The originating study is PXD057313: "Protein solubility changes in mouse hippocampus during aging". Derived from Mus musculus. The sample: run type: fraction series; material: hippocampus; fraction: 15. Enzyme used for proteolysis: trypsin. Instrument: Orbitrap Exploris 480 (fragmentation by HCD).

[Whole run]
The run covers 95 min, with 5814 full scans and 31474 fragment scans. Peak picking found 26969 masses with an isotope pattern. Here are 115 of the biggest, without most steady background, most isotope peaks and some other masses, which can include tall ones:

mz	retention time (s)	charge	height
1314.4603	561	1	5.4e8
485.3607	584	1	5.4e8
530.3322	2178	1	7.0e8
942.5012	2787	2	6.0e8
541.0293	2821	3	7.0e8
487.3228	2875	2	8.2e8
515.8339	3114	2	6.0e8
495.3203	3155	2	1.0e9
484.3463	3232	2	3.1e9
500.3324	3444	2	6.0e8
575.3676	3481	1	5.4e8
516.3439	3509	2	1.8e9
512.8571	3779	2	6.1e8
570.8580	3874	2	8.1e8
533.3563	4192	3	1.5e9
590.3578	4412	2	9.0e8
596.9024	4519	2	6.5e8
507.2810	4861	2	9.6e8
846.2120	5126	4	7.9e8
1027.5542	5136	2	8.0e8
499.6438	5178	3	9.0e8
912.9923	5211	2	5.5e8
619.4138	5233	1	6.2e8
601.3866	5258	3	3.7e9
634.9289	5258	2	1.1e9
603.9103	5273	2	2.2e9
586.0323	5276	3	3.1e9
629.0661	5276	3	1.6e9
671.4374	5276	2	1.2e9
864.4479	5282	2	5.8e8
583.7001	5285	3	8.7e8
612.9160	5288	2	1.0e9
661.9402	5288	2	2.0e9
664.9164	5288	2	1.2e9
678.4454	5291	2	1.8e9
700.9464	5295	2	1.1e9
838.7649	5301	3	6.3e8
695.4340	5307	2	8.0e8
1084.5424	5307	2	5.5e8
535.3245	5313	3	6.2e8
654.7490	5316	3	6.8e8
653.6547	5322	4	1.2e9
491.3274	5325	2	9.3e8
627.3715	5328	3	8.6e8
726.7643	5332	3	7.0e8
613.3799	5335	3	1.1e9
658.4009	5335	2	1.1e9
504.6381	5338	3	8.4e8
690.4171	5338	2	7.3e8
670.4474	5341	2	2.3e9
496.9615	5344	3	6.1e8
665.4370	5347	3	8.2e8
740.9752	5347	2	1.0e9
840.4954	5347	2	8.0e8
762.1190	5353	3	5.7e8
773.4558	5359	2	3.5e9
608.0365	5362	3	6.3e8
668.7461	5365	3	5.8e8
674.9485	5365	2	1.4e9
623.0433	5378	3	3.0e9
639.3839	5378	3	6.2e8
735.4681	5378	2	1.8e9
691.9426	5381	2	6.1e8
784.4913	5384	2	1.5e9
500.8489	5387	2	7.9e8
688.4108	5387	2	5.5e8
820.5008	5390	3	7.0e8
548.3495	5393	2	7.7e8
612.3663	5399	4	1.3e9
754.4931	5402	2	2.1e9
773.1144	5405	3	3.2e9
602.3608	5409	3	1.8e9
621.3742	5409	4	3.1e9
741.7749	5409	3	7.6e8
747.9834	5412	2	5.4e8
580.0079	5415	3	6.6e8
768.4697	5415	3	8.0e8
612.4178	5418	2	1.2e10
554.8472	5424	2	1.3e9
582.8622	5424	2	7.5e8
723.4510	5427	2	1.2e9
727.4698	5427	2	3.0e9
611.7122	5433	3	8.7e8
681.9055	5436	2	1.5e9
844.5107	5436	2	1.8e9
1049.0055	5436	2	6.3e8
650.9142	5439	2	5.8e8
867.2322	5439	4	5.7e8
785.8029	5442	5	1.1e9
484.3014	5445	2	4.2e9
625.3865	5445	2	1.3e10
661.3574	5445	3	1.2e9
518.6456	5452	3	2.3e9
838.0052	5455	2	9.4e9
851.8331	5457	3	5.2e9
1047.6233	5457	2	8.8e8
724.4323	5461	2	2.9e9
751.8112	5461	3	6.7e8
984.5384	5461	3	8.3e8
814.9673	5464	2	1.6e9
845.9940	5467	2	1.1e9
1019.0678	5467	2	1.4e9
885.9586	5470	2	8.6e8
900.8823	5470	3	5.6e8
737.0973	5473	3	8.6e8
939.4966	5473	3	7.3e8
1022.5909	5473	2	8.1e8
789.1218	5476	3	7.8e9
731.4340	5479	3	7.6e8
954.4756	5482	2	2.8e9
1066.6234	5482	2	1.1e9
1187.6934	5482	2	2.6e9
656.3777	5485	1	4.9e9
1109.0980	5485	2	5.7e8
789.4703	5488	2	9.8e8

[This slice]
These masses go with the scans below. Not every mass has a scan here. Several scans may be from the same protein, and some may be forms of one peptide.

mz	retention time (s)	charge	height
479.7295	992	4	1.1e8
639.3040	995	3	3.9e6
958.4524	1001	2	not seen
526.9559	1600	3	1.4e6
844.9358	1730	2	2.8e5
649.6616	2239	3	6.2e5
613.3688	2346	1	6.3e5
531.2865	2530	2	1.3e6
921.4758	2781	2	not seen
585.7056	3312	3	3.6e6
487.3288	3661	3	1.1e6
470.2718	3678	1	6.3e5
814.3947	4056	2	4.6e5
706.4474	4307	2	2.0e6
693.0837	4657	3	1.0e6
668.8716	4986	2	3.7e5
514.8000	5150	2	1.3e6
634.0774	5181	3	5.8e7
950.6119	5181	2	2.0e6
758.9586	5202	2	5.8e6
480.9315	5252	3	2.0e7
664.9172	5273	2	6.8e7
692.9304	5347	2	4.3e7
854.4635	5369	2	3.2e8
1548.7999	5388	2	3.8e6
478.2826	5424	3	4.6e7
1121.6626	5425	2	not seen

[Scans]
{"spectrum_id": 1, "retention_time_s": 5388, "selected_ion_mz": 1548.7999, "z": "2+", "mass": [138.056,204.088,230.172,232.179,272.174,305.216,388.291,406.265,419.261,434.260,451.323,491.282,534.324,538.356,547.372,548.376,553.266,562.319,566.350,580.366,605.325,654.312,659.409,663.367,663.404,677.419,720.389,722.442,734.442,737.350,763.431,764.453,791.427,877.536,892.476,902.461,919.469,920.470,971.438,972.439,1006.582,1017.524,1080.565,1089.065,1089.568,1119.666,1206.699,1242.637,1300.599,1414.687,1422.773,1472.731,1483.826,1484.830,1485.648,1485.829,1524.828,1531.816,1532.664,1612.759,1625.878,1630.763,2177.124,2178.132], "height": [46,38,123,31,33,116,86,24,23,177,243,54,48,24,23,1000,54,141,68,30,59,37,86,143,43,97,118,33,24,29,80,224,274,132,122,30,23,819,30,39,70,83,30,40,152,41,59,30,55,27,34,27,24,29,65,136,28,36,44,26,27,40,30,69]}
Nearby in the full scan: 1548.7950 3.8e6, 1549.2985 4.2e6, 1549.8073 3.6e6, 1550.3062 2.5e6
Labelled peaks: y_2+ = 548.376 | b_7+ = 920.470 | b_6+ = 791.427 | y_1+ = 451.323 | y_4+ = 764.453 | b_1+ = 434.260 | b_4+ = 663.367 | b_3+ = 562.319 | y_5+ = 877.536 | a_7+ = 892.476 | b_5+ = 720.389 | tag ion = 305.216 | y_3+ = 677.419 | y_3-H2O+ = 659.409 | b_8+ = 1017.524 | a_6+ = 763.431 | y_6+ = 1006.582 | y_17+ 13C = 2178.132 | y_8+ = 1206.699 | b_2+ = 491.282 | int. PPQTE = 553.266 | a_3+ = 534.324 | y_7+ = 1119.666 | y_17++ = 1089.065 | int. PPQTET = 654.312 | y_10+ = 1422.773 | y_17+ = 2177.124 | b_10+ = 1242.637 | b_7-H2O+ = 902.461 | b_12+ = 1472.731 | a_1+ = 406.265 | y_14-NH3++ = 919.469
Top candidate: [TMTpro]-EGATGAEPPQTETTSESLELSEPK[TMTpro] (0.99)
From: Ankyrin-2 (Ank2, Q8C8R3)

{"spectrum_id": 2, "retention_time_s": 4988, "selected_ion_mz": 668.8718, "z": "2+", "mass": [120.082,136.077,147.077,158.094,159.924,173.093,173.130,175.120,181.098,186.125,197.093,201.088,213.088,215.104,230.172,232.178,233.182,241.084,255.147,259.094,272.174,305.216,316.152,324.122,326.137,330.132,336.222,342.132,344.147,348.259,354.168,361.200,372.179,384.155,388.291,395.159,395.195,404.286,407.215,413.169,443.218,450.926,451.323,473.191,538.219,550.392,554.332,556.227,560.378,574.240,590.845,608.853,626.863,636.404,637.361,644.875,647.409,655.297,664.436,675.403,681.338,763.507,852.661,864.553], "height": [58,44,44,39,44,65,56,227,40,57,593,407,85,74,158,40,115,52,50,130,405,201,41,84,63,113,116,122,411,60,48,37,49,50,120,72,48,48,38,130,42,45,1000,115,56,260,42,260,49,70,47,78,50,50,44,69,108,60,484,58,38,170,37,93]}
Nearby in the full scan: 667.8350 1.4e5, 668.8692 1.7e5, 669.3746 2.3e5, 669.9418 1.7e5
Labelled peaks: y_1+ = 451.323 | b_2-H2O+ = 197.093 | y_3+ = 664.436 | b_3+ = 344.147 | int. AE = 201.088 | y_2+ = 550.392 | b_5-H2O+ = 556.227 | tag ion = 305.216 | y_4+ = 763.507 | int. EE = 259.094 | b_4+ = 473.191 | int. AEE = 330.132 | y_3-NH3+ = 647.409 | y_5+ = 864.553 | b_2+ = 215.104 | b_5+ = 574.240 | int. AE-CO = 173.093 | b_3-H2O+ = 326.137 | b_6-H2O+ = 655.297 | int. EE-H2O = 241.084 | a_3+ = 316.152
Top candidate: [Acetyl]-TAEETVNVK[TMTpro] (0.99)
From: WD repeat-containing protein 47 (Wdr47, Q8CGF6)

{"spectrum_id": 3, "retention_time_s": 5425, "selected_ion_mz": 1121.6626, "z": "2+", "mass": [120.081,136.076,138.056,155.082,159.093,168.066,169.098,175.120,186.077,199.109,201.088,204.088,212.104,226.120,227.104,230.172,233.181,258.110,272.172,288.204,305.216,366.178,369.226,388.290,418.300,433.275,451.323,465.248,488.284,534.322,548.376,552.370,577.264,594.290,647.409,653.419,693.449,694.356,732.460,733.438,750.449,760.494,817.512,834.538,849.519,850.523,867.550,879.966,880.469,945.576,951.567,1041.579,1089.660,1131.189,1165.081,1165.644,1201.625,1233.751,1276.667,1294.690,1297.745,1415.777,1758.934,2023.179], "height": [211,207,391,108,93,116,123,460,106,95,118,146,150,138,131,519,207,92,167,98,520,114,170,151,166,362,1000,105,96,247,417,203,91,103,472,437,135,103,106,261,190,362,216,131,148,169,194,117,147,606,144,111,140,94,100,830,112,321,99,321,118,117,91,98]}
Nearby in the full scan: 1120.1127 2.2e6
Labelled peaks: y_1+ = 451.323 | b_6+ = 945.576 | tag ion = 305.216 | b_3+ = 647.409 | y_3+ = 653.419 | b_4+ = 760.494 | b_1+ = 433.275 | y_9-CH4SO+ = 1233.751 | b_2+ = 534.322 | b_5+ = 817.512 | y_2+ = 552.370 | y_5+ = 867.550 | y_5-NH3+ = 850.523 | precursor-CH4SO++ = 1089.660 | y_9+ = 1297.745
Top candidate: [TMTpro]-QTIIGQPM[Oxidation]SVTITTK[TMTpro] (0.99)
From: Tripartite motif-containing protein 2 (Trim2, Q9ESN6)

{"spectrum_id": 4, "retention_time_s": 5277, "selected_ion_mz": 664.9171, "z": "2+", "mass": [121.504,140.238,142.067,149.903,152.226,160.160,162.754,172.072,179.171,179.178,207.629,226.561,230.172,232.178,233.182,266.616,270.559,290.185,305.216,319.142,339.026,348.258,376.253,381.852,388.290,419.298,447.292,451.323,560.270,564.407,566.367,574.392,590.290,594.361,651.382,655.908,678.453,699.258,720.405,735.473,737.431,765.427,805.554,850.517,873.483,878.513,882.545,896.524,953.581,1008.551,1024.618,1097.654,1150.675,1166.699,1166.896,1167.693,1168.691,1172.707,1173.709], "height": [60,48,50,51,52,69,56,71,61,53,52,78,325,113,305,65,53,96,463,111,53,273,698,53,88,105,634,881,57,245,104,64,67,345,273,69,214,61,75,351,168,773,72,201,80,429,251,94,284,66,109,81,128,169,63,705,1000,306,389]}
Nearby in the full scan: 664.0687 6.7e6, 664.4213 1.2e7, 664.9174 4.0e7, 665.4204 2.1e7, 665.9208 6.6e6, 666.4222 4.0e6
Labelled peaks: y_1+ = 451.323 | b_5+ = 765.427 | b_1+ = 376.253 | b_2+ = 447.292 | tag ion = 305.216 | b_6+ = 878.513 | y_4+ = 735.473 | b_3+ = 594.361 | y_6+ = 953.581 | a_1+ = 348.258 | b_4+ = 651.382 | y_5+ = 882.545 | y_2+ = 564.407 | y_3+ = 678.453 | a_6+ = 850.517 | a_5+ = 737.431 | int. FGN = 319.142 | a_2+ = 419.298 | a_3+ = 566.367 | int. GN = 172.072 | precursor-H2O++ = 655.908
Top candidate: [TMTpro]-AAFGNIK[TMTpro] (0.99)
From: Protein EFR3 homolog B (Efr3b, Q6ZQ18)

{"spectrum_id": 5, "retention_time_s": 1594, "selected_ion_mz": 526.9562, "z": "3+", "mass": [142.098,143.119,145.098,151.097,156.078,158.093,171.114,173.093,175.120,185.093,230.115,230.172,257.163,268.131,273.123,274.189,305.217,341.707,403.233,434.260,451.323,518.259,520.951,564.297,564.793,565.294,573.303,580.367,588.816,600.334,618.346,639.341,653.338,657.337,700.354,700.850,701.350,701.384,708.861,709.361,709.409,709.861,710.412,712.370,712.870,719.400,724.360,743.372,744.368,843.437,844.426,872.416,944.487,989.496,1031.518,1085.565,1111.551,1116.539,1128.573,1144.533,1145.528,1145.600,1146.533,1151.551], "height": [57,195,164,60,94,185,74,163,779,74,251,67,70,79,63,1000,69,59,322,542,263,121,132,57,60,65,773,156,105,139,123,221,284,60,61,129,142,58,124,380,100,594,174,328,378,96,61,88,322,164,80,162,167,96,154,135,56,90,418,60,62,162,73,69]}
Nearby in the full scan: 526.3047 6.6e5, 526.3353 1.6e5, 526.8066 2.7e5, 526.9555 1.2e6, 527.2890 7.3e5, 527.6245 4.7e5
Labelled peaks: y_2+ = 274.189 | y_1+ = 175.120 | y_10++ = 573.303 | b_1+ = 434.260 | y_10-NH3+ = 1128.573 | y_6-NH3+ = 744.368 | y_3+ = 403.233 | b_9++ = 653.338 | y_1-NH3+ = 158.093 | y_8-NH3+ = 944.487 | y_7-NH3+ = 843.437 | y_10+ = 1145.600 | y_9-NH3+ = 1031.518 | b_3-H2O+ = 600.334 | precursor-H2O+++ = 520.951 | b_3+ = 618.346 | y_4+ = 518.259 | b_8++ = 588.816 | b_4+ = 719.400 | int. PS = 185.093 | y_2-NH3+ = 257.163 | tag ion = 305.217 | y_10-NH3++ 13C = 565.294 | y_10-NH3++ = 564.793 | y_5-NH3+ = 657.337 | b_4-H2O+ = 701.384 | y_10-H2O++ = 564.297
Top candidate: [TMTpro]-EPSTVSRDEVR (0.99)
From: Microtubule-associated protein 2 (Map2, P20357)

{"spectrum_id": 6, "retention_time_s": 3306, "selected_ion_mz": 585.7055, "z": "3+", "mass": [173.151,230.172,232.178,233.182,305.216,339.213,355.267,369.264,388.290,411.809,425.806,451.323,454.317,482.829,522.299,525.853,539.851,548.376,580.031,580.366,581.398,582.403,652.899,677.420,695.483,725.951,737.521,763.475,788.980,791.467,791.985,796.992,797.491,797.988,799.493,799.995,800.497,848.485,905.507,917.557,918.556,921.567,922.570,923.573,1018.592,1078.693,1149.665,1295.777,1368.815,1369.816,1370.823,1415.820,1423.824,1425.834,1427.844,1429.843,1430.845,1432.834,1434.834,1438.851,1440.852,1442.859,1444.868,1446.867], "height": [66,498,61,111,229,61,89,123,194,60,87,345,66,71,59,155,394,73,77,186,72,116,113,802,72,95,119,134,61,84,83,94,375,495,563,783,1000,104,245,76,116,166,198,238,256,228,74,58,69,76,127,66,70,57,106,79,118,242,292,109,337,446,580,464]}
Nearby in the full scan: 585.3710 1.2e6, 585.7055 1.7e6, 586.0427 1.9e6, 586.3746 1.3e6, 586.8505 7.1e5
Labelled peaks: y_3+ = 677.420 | b_5++ = 539.851 | y_1+ = 451.323 | y_7+ = 1018.592 | y_6+ = 905.507 | tag ion = 305.216 | b_5+ = 1078.693 | y_2+ = 580.366 | b_1++ = 369.264 | b_1+ = 737.521 | b_7++ = 652.899 | y_5+ = 848.485 | b_2++ = 425.806 | y_4+ = 791.467 | precursor-NH3+++ = 580.031 | b_4++ = 482.829 | b_3++ = 454.317 | y_3++ = 339.213
Top candidate: [TMTpro]-K[TMTpro]LGGNPEK[TMTpro] (0.99)
From: Cytoplasmic aconitate hydratase (Aco1, P28271)

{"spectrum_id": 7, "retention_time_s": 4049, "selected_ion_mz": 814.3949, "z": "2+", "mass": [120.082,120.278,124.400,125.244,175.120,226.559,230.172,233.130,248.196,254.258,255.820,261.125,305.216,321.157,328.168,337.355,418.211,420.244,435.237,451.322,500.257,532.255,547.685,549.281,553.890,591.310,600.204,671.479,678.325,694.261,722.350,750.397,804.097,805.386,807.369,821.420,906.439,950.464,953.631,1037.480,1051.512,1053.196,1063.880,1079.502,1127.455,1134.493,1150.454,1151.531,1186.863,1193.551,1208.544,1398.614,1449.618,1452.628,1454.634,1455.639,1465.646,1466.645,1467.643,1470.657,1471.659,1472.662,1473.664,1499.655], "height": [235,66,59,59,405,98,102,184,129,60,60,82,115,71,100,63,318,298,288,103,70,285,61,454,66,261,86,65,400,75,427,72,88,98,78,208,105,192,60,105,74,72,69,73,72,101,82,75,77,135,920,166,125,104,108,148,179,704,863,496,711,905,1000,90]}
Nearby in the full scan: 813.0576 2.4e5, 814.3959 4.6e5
Labelled peaks: y_10+ = 1208.544 | y_4+ = 549.281 | b_4+ = 722.350 | y_1+ = 175.120 | y_5+ = 678.325 | y_3-NH3+ = 418.211 | b_1+ = 420.244 | y_3+ = 435.237 | y_4-NH3+ = 532.255 | b_3+ = 591.310 | b_5+ = 821.420 | b_6+ = 950.464 | b_8+ = 1193.551 | tag ion = 305.216 | y_8+ = 1037.480 | y_7+ = 906.439 | y_9-NH3+ = 1134.493 | precursor-H2O++ = 805.386 | y_6+ = 807.369 | y_9+ = 1151.531 | a_7+ = 1051.512 | b_7+ = 1079.502 | y_2-NH3+ = 321.157
Top candidate: [TMTpro]-DGNMVEENPYR (0.99)
From: tRNA (guanine(27)-N(2))-dimethyltransferase (Trmt1l, A2RSY6)

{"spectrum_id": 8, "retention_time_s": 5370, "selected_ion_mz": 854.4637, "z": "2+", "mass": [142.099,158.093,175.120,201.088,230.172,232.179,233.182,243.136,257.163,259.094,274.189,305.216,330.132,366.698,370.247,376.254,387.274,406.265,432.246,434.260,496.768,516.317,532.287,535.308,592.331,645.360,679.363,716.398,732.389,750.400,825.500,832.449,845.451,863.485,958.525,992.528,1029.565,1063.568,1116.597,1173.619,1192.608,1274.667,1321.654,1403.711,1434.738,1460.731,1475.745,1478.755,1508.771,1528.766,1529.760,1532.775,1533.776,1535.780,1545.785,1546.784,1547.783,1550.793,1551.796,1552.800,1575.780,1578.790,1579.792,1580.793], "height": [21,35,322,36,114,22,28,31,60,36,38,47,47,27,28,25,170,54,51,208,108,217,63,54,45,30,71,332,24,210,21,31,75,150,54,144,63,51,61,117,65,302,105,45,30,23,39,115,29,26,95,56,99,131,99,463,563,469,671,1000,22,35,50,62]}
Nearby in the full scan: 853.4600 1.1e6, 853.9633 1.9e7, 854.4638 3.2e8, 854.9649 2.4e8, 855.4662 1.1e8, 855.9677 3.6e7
Labelled peaks: y_6+ = 716.398 | y_1+ = 175.120 | y_12+ = 1274.667 | y_4+ = 516.317 | b_5+ = 750.400 | b_1+ = 434.260 | y_3+ = 387.274 | b_6+ = 863.485 | b_7+ = 992.528 | y_11+ = 1173.619 | b_10+ = 1321.654 | b_4+ = 679.363 | b_9+ = 1192.608 | y_9+ = 1029.565 | y_10+ = 1116.597 | y_2-NH3+ = 257.163 | b_2+ = 535.308 | y_8+ = 958.525 | a_1+ = 406.265 | b_8+ = 1063.568 | int. EAE = 330.132 | tag ion = 305.216 | b_3+ = 592.331 | y_2+ = 274.189 | int. EE = 259.094 | int. EA = 201.088 | y_1-NH3+ = 158.093 | int. IE = 243.136 | b_11+ = 1434.738 | y_5+ = 645.360 | y_3-NH3+ = 370.247 | b_5-H2O+ = 732.389
Top candidate: [TMTpro]-ETGSAIEAEELVR (0.99)
From: Chondroitin sulfate proteoglycan 5 (Cspg5, Q71M36)

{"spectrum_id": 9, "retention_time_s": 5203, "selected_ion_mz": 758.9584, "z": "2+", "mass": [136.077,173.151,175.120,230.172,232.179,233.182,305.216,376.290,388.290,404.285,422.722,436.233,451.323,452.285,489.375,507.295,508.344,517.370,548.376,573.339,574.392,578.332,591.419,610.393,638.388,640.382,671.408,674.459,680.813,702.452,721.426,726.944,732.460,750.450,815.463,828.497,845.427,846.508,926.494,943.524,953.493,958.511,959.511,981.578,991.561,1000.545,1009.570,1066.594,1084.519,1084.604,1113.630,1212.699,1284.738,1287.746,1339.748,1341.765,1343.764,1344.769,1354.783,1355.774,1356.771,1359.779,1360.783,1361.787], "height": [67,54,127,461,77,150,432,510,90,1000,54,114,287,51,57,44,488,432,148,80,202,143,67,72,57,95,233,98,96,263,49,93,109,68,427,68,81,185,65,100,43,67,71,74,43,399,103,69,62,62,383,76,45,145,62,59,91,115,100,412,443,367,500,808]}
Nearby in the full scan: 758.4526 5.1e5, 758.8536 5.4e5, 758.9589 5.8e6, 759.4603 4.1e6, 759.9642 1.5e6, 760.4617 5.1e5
Labelled peaks: b_1+ = 404.285 | a_1+ = 376.290 | y_2+ = 508.344 | b_2+ = 517.370 | tag ion = 305.216 | y_5+ = 815.463 | y_7+ = 1000.545 | y_8+ = 1113.630 | y_1+ = 451.323 | b_4+ = 702.452 | y_3+ = 671.408 | b_3+ = 574.392 | b_6+ = 846.508 | b_7+ = 1009.570 | y_6+ = 943.524 | a_4+ = 674.459 | a_7+ = 981.578 | b_8+ = 1066.594 | b_6-H2O+ = 828.497 | precursor-NH3++ = 750.450 | imm(Y) = 136.077 | y_6-NH3+ = 926.494 | a_2+ = 489.375 | b_7-H2O+ = 991.561
Top candidate: [TMTpro]-VLGQGSYGK[TMTpro] (0.99)
From: Ribosomal protein S6 kinase alpha-2 (Rps6ka2, Q9WUT3)

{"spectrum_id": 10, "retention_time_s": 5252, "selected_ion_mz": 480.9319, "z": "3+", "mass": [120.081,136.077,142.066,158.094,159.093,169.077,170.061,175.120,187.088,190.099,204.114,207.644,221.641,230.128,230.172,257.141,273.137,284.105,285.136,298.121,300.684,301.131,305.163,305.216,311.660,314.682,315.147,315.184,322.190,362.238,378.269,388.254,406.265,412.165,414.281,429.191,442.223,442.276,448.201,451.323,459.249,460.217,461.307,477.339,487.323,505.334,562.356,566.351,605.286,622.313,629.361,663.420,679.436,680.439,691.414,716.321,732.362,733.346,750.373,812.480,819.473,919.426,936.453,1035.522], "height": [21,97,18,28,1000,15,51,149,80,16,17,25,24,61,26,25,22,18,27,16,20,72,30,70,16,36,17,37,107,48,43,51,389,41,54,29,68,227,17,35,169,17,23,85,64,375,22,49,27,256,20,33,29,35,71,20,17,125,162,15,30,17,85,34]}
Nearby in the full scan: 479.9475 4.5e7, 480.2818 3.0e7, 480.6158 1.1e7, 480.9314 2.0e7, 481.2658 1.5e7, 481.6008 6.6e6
Labelled peaks: imm(W) = 159.093 | b_1+ = 406.265 | b_2+ = 505.334 | y_4+ = 622.313 | y_3+ = 459.249 | y_5+ = 750.373 | y_1+ = 175.120 | y_5-NH3+ = 733.346 | y_2+ = 322.190 | imm(Y) = 136.077 | a_2+ = 477.339 | y_6+ = 936.453 | int. YH = 301.131 | b_3+ = 691.414 | tag ion = 305.216 | y_3-NH3+ = 442.223 | b_2-H2O+ = 487.323 | y_3++ = 230.128 | a_1+ = 378.269 | y_7+ = 1035.522 | a_3+ = 663.420 | y_2-NH3+ = 305.163 | b_4+ = 819.473 | int. QYH = 429.191 | y_1-NH3+ = 158.094 | y_4-NH3+ = 605.286 | int. HF = 285.136 | int. HF-CO = 257.141 | int. YH-CO = 273.137 | imm(F) = 120.081 | int. YHF = 448.201 | y_6-NH3+ = 919.426 | int. WQ = 315.147 | y_6-NH3++ = 460.217 | y_4++ = 311.660
Top candidate: [TMTpro]-TVWQYHFR (0.99)
From: Tyrosine-protein phosphatase non-receptor type 11 (Ptpn11, P35235)

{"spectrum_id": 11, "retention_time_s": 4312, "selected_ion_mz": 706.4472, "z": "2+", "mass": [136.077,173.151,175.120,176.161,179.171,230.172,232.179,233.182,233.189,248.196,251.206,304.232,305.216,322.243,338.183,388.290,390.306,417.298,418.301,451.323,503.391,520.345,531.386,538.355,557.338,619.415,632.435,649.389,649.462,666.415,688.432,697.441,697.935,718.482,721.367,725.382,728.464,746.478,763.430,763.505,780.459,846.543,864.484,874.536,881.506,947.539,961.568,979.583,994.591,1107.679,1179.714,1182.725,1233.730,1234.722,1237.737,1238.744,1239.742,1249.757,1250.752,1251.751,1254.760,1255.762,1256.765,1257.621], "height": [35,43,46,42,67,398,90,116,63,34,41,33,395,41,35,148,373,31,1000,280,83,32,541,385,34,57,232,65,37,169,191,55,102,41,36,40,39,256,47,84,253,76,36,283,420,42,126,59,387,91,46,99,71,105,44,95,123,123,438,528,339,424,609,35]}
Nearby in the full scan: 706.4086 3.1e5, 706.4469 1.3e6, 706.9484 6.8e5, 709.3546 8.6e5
Labelled peaks: b_1+ = 418.301 | b_2+ = 531.386 | y_5+ = 881.506 | tag ion = 305.216 | y_6+ = 994.591 | y_2+ = 538.355 | a_1+ = 390.306 | b_5+ = 874.536 | y_1+ = 451.323 | b_4+ = 746.478 | y_4+ = 780.459 | b_3+ = 632.435 | y_3+ = 666.415 | b_6+ = 961.568 | precursor-NH3++ = 697.935 | a_2+ = 503.391 | a_5+ = 846.543 | y_3-NH3+ = 649.389 | precursor-H2O++ = 697.441 | y_4-NH3+ = 763.430 | a_4+ = 718.482 | b_4-H2O+ = 728.464 | y_5-NH3+ = 864.484 | y_2-H2O+ = 520.345
Top candidate: [TMTpro]-LITNQSK[TMTpro] (0.99)
From: Bridge-like lipid transfer protein family member 3B (Bltp3b, A2RSJ4)

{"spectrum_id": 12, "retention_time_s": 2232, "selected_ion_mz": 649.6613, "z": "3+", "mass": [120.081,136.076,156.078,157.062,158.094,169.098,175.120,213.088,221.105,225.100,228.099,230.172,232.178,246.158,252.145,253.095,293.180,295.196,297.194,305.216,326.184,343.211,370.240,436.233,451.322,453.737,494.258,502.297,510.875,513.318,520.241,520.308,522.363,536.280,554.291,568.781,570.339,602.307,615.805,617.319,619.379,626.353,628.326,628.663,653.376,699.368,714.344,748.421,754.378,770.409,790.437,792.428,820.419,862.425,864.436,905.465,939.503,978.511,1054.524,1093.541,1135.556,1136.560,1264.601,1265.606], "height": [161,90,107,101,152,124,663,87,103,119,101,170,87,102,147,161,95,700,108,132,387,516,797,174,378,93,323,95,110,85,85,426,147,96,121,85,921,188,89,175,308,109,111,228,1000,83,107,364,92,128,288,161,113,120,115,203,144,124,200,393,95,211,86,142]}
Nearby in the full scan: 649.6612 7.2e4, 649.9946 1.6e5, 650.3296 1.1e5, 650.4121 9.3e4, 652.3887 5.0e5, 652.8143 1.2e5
Labelled peaks: y_7-CH4SO+ = 653.376 | y_6+ = 570.339 | y_1+ = 175.120 | y_3+ = 343.211 | b_3+ = 520.308 | b_8+ = 1093.541 | y_3-NH3+ = 326.184 | b_5+ = 748.421 | b_4+ = 619.379 | y_8-CH4SO+ = 790.437 | precursor-CH4SO+++ 13C = 628.663 | y_9-CH4SO+ = 905.465 | y_1-NH3+ = 158.094 | tag ion = 305.216 | b_7+ = 978.511 | precursor-CH4SO+++ = 628.326 | y_13++ = 714.344 | y_2+ = 246.158 | b_3-H2O+ = 502.297 | y_11-CH4SO+ = 1135.556 | b_9++ = 615.805 | y_12-CH4SO+ = 1264.601 | y_5+ = 513.318
Top candidate: [TMTpro]-GGTVETEDHM[Oxidation]GGIPAR (0.99)
From: Phosphatidylinositol 4-phosphate 5-kinase type-1 alpha (Pip5k1a, P70182)

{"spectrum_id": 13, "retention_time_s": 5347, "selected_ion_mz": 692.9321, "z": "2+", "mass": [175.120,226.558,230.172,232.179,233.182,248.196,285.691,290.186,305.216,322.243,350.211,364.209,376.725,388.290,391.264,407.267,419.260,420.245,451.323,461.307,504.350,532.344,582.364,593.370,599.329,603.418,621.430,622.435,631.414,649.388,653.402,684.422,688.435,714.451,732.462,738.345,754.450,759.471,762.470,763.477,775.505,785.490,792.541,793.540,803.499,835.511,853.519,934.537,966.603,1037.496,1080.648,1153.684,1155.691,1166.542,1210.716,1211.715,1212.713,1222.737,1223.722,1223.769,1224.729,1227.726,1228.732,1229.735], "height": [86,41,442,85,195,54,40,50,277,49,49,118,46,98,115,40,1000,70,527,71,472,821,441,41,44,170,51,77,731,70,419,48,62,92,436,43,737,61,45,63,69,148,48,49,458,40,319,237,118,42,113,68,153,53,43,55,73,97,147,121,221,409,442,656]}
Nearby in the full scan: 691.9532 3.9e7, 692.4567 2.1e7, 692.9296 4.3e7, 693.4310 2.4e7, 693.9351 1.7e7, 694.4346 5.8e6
Labelled peaks: b_1+ = 419.260 | b_2+ = 532.344 | y_4+ = 754.450 | b_3+ = 631.414 | y_1+ = 451.323 | a_2+ = 504.350 | b_5+ = 803.499 | y_2+ = 582.364 | b_4+ = 732.462 | y_3+ = 653.402 | y_5+ = 853.519 | tag ion = 305.216 | b_6+ = 934.537 | a_3+ = 603.418 | b_5-H2O+ = 785.490 | y_6+ = 966.603 | a_1+ = 391.264 | b_4-H2O+ = 714.451 | a_5+ = 775.505 | precursor-NH3++ = 684.422 | y_5-H2O+ = 835.511
Top candidate: [TMTpro]-NIVTAMK[TMTpro] (0.99)
From: Flavin reductase (NADPH) (Blvrb, Q923D2)

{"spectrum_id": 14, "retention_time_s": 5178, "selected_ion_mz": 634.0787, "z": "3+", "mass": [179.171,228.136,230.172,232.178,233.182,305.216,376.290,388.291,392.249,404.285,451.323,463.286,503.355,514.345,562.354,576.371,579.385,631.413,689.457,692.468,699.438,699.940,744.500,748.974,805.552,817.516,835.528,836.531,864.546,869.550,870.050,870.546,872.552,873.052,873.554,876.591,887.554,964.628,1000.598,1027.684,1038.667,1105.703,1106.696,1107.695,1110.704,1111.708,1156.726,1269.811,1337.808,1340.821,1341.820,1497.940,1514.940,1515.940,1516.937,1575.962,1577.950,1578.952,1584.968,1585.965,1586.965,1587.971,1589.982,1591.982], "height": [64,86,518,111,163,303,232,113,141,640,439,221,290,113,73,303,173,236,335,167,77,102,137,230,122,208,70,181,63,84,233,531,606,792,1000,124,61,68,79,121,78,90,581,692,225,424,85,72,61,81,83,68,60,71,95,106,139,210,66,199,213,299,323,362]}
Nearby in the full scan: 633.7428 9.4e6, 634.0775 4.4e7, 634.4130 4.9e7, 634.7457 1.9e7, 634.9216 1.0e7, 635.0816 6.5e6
Labelled peaks: b_1+ = 404.285 | y_1+ = 451.323 | tag ion = 305.216 | b_2+ = 503.355 | b_3+ = 631.413 | a_1+ = 376.290 | y_8++ = 748.974 | b_4+ = 744.500 | y_4+ = 1027.684 | y_4++ = 514.345 | y_7++ 13C = 699.940 | y_5+ = 1156.726 | y_7++ = 699.438 | y_6+ = 1269.811
Top candidate: [TMTpro]-VVQLEGSK[TMTpro]K[TMTpro] (0.99)
From: 6-phosphogluconate dehydrogenase, decarboxylating (Pgd, Q9DCD0)

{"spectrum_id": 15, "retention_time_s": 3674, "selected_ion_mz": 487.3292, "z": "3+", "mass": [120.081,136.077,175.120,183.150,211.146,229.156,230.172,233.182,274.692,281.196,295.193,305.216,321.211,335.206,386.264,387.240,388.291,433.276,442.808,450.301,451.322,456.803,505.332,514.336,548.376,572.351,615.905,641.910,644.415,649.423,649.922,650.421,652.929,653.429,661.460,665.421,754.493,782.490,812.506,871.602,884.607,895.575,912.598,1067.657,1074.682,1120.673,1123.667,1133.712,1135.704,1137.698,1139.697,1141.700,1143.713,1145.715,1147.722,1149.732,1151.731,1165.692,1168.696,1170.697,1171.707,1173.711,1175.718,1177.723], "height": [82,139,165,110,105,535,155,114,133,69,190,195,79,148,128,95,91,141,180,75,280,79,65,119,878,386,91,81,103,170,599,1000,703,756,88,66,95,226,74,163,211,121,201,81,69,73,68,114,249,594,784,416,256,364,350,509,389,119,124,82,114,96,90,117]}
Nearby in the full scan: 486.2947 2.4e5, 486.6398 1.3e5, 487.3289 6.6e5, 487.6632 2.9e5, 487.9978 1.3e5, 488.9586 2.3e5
Labelled peaks: y_2+ = 548.376 | b_2-NH3+ = 572.351 | y_1+ = 451.322 | b_4-NH3+ = 782.490 | a_5+ = 884.607 | b_5+ = 912.598 | tag ion = 305.216 | b_2++ = 295.193 | y_5+ = 871.602 | b_3-NH3++ = 335.206 | b_1+ = 433.276 | y_2++ = 274.692 | b_5-NH3+ = 895.575 | y_3+ = 661.460 | b_5++ = 456.803 | b_6++ = 505.332
Top candidate: [TMTpro]-QRPLLPK[TMTpro] (0.98)
From: Protein kinase C binding protein 1 (Zmynd8, Q80Y82)

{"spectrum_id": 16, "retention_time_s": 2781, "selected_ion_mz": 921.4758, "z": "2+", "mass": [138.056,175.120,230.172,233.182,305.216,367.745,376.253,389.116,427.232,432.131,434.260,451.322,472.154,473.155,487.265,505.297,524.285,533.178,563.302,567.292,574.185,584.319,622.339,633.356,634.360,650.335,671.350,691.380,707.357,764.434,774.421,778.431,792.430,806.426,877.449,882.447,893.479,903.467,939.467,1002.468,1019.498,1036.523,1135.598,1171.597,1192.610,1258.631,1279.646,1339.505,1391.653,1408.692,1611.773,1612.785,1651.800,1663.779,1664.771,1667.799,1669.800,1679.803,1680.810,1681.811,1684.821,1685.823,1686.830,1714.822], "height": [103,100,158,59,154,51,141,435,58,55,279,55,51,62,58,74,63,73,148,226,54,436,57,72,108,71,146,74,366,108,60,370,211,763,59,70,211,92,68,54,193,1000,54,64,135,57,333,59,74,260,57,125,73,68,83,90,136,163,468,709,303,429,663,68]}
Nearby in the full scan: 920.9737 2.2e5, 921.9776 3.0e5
Labelled peaks: y_10+ = 1036.523 | b_5+ = 806.426 | y_5+ = 584.319 | a_5+ = 778.431 | b_4+ = 707.357 | y_13+ = 1279.646 | b_1+ = 434.260 | y_14+ = 1408.692 | y_5-NH3+ = 567.292 | y_10-NH3+ = 1019.498 | tag ion = 305.216 | b_2+ = 563.302 | y_6+ = 671.350 | y_12+ = 1192.610 | y_1+ = 175.120 | y_14-NH3+ = 1391.653 | b_3+ = 650.335 | y_8+ = 882.447 | y_9+ = 939.467 | b_9+ = 1171.597 | y_4+ = 487.265 | b_10+ = 1258.631 | a_3+ = 622.339 | y_11+ = 1135.598
Top candidate: [TMTpro]-EESGVPGPNSPPTNR (0.99)
From: Equilibrative nucleoside transporter 1 (Slc29a1, Q9JIM1)

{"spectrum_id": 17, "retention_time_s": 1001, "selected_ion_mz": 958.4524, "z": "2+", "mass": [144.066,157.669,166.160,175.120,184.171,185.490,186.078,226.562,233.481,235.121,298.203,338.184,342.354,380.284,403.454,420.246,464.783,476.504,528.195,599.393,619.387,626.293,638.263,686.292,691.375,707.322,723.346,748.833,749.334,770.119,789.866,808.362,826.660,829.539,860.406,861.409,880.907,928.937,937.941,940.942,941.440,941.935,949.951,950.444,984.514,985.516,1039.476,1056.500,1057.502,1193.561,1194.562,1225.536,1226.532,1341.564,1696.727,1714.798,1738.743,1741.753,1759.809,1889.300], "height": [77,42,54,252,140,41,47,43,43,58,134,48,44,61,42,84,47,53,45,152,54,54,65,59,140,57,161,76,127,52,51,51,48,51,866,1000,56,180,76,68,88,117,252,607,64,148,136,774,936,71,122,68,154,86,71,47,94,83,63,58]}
Labelled peaks: b_6+ 13C = 1057.502 | y_8+ = 860.406 | b_6+ = 1056.500 | y_1+ = 175.120 | y_7+ = 723.346 | b_3+ = 691.375 | b_6-NH3+ = 1039.476 | y_13++ 13C = 749.334 | b_1+ = 420.246 | y_13++ = 748.833 | b_7+ = 1193.561 | y_11+ = 1225.536 | y_6+ = 626.293 | b_12++ = 789.866 | y_2+ = 338.184
Top candidate: [TMTpro]-DRDYSDHPSGGSYR (0.99)
From: RNA-binding motif protein, X chromosome (Rbmx, Q9WV02) (or a close relative)

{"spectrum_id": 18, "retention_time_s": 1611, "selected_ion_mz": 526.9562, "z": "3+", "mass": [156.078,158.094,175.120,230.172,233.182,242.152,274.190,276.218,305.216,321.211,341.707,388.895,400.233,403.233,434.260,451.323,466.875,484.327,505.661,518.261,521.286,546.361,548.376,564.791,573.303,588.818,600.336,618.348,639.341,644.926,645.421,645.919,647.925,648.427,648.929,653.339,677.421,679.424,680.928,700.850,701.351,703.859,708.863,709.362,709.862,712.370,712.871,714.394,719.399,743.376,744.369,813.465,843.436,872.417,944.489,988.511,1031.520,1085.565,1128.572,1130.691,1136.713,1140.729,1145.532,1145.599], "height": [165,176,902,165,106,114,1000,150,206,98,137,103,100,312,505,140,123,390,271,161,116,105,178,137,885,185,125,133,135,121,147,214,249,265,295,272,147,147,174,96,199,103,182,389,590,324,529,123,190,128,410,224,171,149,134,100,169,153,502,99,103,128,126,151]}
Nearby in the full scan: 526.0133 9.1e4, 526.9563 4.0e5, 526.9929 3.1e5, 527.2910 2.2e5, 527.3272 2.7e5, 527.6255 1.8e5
Same precursor as scan 5 and at about the same time. The peaks in common include scan 5's b_8++, b_9++, y_1+, y_2+, y_3+, y_4+, y_10+ and y_10++.
Labelled peaks: y_2+ = 274.190 | y_1+ = 175.120 | y_10++ = 573.303 | b_1+ = 434.260 | y_10-NH3+ = 1128.572 | y_6-NH3+ = 744.369 | y_3+ = 403.233 | b_9++ = 653.339 | tag ion = 305.216 | b_4+ = 719.399 | b_8++ = 588.818 | y_1-NH3+ = 158.094 | y_7-NH3+ = 843.436 | y_9-NH3+ = 1031.520 | y_4+ = 518.261 | y_10+ = 1145.599 | y_10-NH3++ = 564.791 | y_8-NH3+ = 944.489 | b_3+ = 618.348 | b_3-H2O+ = 600.336 | precursor-NH3+++ = 521.286
Top candidate: [TMTpro]-EPSTVSRDEVR (0.99)
From: Microtubule-associated protein 2 (Map2, P20357)

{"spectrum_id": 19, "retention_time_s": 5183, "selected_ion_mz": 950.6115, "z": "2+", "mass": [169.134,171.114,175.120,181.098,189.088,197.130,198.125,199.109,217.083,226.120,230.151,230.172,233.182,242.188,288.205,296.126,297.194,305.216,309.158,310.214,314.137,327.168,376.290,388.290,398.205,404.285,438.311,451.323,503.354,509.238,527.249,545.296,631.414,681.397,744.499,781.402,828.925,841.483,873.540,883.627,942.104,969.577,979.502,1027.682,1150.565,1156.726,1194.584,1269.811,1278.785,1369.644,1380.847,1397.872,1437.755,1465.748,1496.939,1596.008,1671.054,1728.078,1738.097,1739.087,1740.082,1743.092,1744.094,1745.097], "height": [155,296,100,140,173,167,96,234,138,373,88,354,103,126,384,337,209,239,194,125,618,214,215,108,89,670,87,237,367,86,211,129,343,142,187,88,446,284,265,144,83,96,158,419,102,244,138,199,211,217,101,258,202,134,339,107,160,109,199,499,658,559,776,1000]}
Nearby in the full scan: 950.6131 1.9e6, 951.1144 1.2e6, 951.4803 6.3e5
The same neutral mass as scan 14, at another charge and at about the same time. Shared peaks include that scan's b_1+, b_2+, b_3+, b_4+, y_1+, y_4+, y_5+ and y_6+.
Labelled peaks: b_1+ = 404.285 | y_4+ = 1027.682 | b_2+ = 503.354 | b_3+ = 631.414 | y_8+ = 1496.939 | b_5+ = 873.540 | y_7+ = 1397.872 | y_5+ = 1156.726 | tag ion = 305.216 | y_1+ = 451.323 | a_1+ = 376.290 | y_6+ = 1269.811 | b_4+ = 744.499 | y_2+ = 883.627 | y_7-NH3+ = 1380.847 | precursor-NH3++ = 942.104
Top candidate: [TMTpro]-VVQLEGSK[TMTpro]K[TMTpro] (0.99)
From: 6-phosphogluconate dehydrogenase, decarboxylating (Pgd, Q9DCD0)

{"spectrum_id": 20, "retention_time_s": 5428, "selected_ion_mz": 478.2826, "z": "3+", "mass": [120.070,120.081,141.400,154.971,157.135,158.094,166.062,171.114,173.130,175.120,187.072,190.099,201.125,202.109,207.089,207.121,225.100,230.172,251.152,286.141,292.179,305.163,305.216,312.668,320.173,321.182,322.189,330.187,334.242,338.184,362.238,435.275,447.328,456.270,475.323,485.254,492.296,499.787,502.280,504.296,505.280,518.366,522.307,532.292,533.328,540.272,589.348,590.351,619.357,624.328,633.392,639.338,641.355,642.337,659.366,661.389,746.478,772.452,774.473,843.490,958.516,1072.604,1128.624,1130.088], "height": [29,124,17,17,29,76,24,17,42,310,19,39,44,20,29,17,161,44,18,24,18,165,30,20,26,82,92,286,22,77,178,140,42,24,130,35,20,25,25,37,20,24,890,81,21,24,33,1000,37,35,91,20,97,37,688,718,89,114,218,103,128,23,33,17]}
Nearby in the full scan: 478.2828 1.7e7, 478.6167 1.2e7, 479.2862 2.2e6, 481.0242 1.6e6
Labelled peaks: b_3+ = 590.351 | y_4+ = 522.307 | b_4+ = 661.389 | y_5+ = 659.366 | y_1+ = 175.120 | y_5++ = 330.187 | b_5+ = 774.473 | b_1+ = 362.238 | y_2-NH3+ = 305.163 | int. HS = 225.100 | y_3+ = 435.275 | b_2+ = 475.323 | y_8+ = 958.516 | imm(F) = 120.081 | y_6+ = 772.452 | y_7+ = 843.490 | y_5-H2O+ = 641.355 | y_2+ = 322.189 | a_4+ = 633.392 | a_5+ = 746.478 | y_5-H2O++ = 321.182 | int. IHS = 338.184 | y_1-NH3+ = 158.094 | int. SI = 201.125 | a_2+ = 447.328 | int. SI-CO = 173.130 | y_4-H2O+ = 504.296 | y_5-NH3+ = 642.337 | int. HSIF = 485.254 | tag ion = 305.216 | int. HS-H2O = 207.089 | int. IHS-H2O = 320.173 | b_7++ = 499.787 | b_6++ = 456.270 | a_1+ = 334.242 | y_4-NH3+ = 505.280 | int. DA = 187.072 | int. IH = 251.152
Top candidate: [TMTpro]-GIDAIHSIFR (0.99)
From: Bridge-like lipid transfer protein family member 3B (Bltp3b, A2RSJ4)

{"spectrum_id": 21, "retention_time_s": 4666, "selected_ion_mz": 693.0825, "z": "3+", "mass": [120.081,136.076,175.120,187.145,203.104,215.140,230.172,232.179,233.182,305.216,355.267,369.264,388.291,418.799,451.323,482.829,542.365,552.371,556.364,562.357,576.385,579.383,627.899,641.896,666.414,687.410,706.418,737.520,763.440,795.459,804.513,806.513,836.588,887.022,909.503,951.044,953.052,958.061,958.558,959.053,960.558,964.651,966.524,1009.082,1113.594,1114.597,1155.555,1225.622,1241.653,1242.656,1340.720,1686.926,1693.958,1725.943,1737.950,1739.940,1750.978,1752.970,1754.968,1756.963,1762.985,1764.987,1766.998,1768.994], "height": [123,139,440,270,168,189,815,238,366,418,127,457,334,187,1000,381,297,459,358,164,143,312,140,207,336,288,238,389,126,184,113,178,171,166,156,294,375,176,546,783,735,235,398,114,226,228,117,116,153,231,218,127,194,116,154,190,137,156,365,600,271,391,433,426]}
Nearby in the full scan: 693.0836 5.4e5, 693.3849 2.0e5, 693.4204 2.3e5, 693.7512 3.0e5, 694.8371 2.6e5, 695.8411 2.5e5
Labelled peaks: y_1+ = 451.323 | y_2+ = 552.371 | b_1++ = 369.264 | tag ion = 305.216 | y_6+ = 966.524 | b_1+ = 737.520 | b_3++ = 482.829 | b_4++ = 556.364 | y_3+ = 666.414 | precursor-NH3+++ = 687.410 | b_7++ = 706.418 | b_3+ = 964.651 | y_8+ 13C = 1242.656 | y_7+ 13C = 1114.597 | y_7+ = 1113.594 | y_9+ = 1340.720 | b_6++ = 641.896 | b_2++ = 418.799 | y_4+ = 795.459 | b_2+ = 836.588 | y_5+ = 909.503 | y_8+ = 1241.653 | b_8++ = 763.440 | imm(F) = 120.081
Top candidate: [TMTpro]-K[TMTpro]VQFGNENTK[TMTpro] (0.99)
From: RNA-binding protein 26 (Rbm26, Q6NZN0)

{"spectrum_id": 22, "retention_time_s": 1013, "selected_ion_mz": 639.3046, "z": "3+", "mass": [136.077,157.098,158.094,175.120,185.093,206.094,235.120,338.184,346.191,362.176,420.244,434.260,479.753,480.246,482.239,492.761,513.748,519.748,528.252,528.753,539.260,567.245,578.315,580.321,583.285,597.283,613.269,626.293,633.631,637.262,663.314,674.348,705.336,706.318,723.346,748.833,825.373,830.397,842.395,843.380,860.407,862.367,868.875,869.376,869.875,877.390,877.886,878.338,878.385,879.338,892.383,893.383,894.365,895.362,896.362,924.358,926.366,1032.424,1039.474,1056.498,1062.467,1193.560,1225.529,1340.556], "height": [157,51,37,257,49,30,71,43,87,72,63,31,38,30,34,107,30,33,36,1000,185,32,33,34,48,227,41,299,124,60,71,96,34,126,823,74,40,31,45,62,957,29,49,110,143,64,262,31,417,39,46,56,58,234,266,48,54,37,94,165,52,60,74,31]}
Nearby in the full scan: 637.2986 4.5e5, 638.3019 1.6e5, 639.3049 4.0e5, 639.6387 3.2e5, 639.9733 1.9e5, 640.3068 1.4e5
Same neutral mass as scan 17, in a different charge state and at about the same time. Shared peaks include that scan's b_7+, y_1+, y_2+, y_6+, y_7+, y_8+, y_11+ and y_13++.
Labelled peaks: b_6++ = 528.753 | y_8+ = 860.407 | y_7+ = 723.346 | y_6+ = 626.293 | y_1+ = 175.120 | b_7++ = 597.283 | y_5+ = 539.260 | b_6+ = 1056.498 | imm(Y) = 136.077 | y_7-NH3+ = 706.318 | precursor-NH3+++ = 633.631 | b_3-NH3+ = 674.348 | b_6-NH3+ = 1039.474 | b_3++ = 346.191 | y_13++ = 748.833 | y_11+ = 1225.529 | y_7++ = 362.176 | int. HP = 235.120 | b_1+ = 420.244 | y_8-NH3+ = 843.380 | b_7+ = 1193.560 | y_10+ = 1062.467 | int. PS-CO = 157.098 | int. PS = 185.093 | y_8-H2O+ = 842.395 | y_2+ = 338.184 | y_11++ = 613.269 | y_1-NH3+ = 158.094 | y_7-H2O+ = 705.336 | y_4+ = 482.239 | b_6-H2O++ = 519.748 | y_12+ = 1340.556
Top candidate: [TMTpro]-DRDYSDHPSGGSYR (0.99)
From: RNA-binding motif protein, X chromosome (Rbmx, Q9WV02) (or a close relative)

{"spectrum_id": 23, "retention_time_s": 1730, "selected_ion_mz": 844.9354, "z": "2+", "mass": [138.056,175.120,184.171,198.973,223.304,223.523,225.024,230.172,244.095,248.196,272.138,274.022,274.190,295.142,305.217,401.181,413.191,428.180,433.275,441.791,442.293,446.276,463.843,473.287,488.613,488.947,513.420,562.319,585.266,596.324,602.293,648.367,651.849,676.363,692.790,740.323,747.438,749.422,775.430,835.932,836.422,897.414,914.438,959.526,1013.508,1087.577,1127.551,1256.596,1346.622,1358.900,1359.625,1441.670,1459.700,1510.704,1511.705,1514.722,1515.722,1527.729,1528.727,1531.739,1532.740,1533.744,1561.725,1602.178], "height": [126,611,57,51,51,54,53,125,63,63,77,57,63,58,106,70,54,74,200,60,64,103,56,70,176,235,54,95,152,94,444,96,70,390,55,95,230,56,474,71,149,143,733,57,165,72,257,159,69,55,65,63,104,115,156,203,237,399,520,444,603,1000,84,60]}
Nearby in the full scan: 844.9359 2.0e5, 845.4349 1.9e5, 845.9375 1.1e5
Labelled peaks: y_8+ = 914.438 | y_1+ = 175.120 | b_4+ = 775.430 | y_5+ = 602.293 | b_3+ = 676.363 | y_10+ = 1127.551 | a_4+ = 747.438 | b_1+ = 433.275 | y_9+ = 1013.508 | y_11+ = 1256.596 | y_5-NH3+ = 585.266 | precursor-NH3++ = 836.422 | y_8-NH3+ = 897.414 | tag ion = 305.217 | a_3+ = 648.367 | b_2+ = 562.319 | y_2-H2O+ = 272.138 | int. PSQD = 428.180 | b_7+ = 1087.577 | precursor-H2O++ = 835.932 | y_3-NH3+ = 401.181 | int. EN = 244.095 | b_6+ = 959.526
Top candidate: [TMTpro]-QENVPSQPSQDR (0.99)
From: Guanine nucleotide exchange protein SMCR8 (Smcr8, Q3UMB5)

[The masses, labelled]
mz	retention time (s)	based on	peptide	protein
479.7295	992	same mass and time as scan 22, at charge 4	[TMTpro]-DRDYSDHPSGGSYR	Rbmx (or a close relative)
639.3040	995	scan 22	[TMTpro]-DRDYSDHPSGGSYR	Rbmx (or a close relative)
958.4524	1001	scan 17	[TMTpro]-DRDYSDHPSGGSYR	Rbmx (or a close relative)
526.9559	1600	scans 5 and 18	[TMTpro]-EPSTVSRDEVR	Map2
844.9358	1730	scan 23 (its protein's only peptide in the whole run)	[TMTpro]-QENVPSQPSQDR	Smcr8 (rests on one peptide)
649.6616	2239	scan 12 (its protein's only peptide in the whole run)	[TMTpro]-GGTVETEDHM[Oxidation]GGIPAR	Pip5k1a (rests on one peptide)
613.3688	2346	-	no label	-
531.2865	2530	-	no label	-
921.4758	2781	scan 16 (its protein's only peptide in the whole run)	[TMTpro]-EESGVPGPNSPPTNR	Slc29a1 (rests on one peptide)
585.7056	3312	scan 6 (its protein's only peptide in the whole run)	[TMTpro]-K[TMTpro]LGGNPEK[TMTpro]	Aco1 (rests on one peptide)
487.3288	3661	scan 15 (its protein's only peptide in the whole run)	[TMTpro]-QRPLLPK[TMTpro]	Zmynd8 (rests on one peptide)
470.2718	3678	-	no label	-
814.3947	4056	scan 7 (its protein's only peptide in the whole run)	[TMTpro]-DGNMVEENPYR	Trmt1l (rests on one peptide)
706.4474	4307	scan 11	[TMTpro]-LITNQSK[TMTpro]	Bltp3b
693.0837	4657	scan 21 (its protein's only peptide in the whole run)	[TMTpro]-K[TMTpro]VQFGNENTK[TMTpro]	Rbm26 (rests on one peptide)
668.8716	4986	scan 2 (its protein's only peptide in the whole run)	[Acetyl]-TAEETVNVK[TMTpro]	Wdr47 (rests on one peptide)
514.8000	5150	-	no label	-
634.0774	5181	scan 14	[TMTpro]-VVQLEGSK[TMTpro]K[TMTpro]	Pgd
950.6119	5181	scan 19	[TMTpro]-VVQLEGSK[TMTpro]K[TMTpro]	Pgd
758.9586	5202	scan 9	[TMTpro]-VLGQGSYGK[TMTpro]	Rps6ka2
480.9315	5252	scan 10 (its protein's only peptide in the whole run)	[TMTpro]-TVWQYHFR	Ptpn11 (rests on one peptide)
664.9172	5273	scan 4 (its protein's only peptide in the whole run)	[TMTpro]-AAFGNIK[TMTpro]	Efr3b (rests on one peptide)
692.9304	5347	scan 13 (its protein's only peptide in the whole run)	[TMTpro]-NIVTAMK[TMTpro]	Blvrb (rests on one peptide)
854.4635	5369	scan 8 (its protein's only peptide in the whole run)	[TMTpro]-ETGSAIEAEELVR	Cspg5 (rests on one peptide)
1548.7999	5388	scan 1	[TMTpro]-EGATGAEPPQTETTSESLELSEPK[TMTpro]	Ank2
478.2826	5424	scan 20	[TMTpro]-GIDAIHSIFR	Bltp3b
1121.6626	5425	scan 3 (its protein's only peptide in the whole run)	[TMTpro]-QTIIGQPM[Oxidation]SVTITTK[TMTpro]	Trim2 (rests on one peptide)

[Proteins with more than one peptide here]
- Scans 11 and 20: 2 peptides of Bridge-like lipid transfer protein family member 3B (Bltp3b, A2RSJ4). These scans cover residues 209-215 and 1038-1047 of its 1457 residues.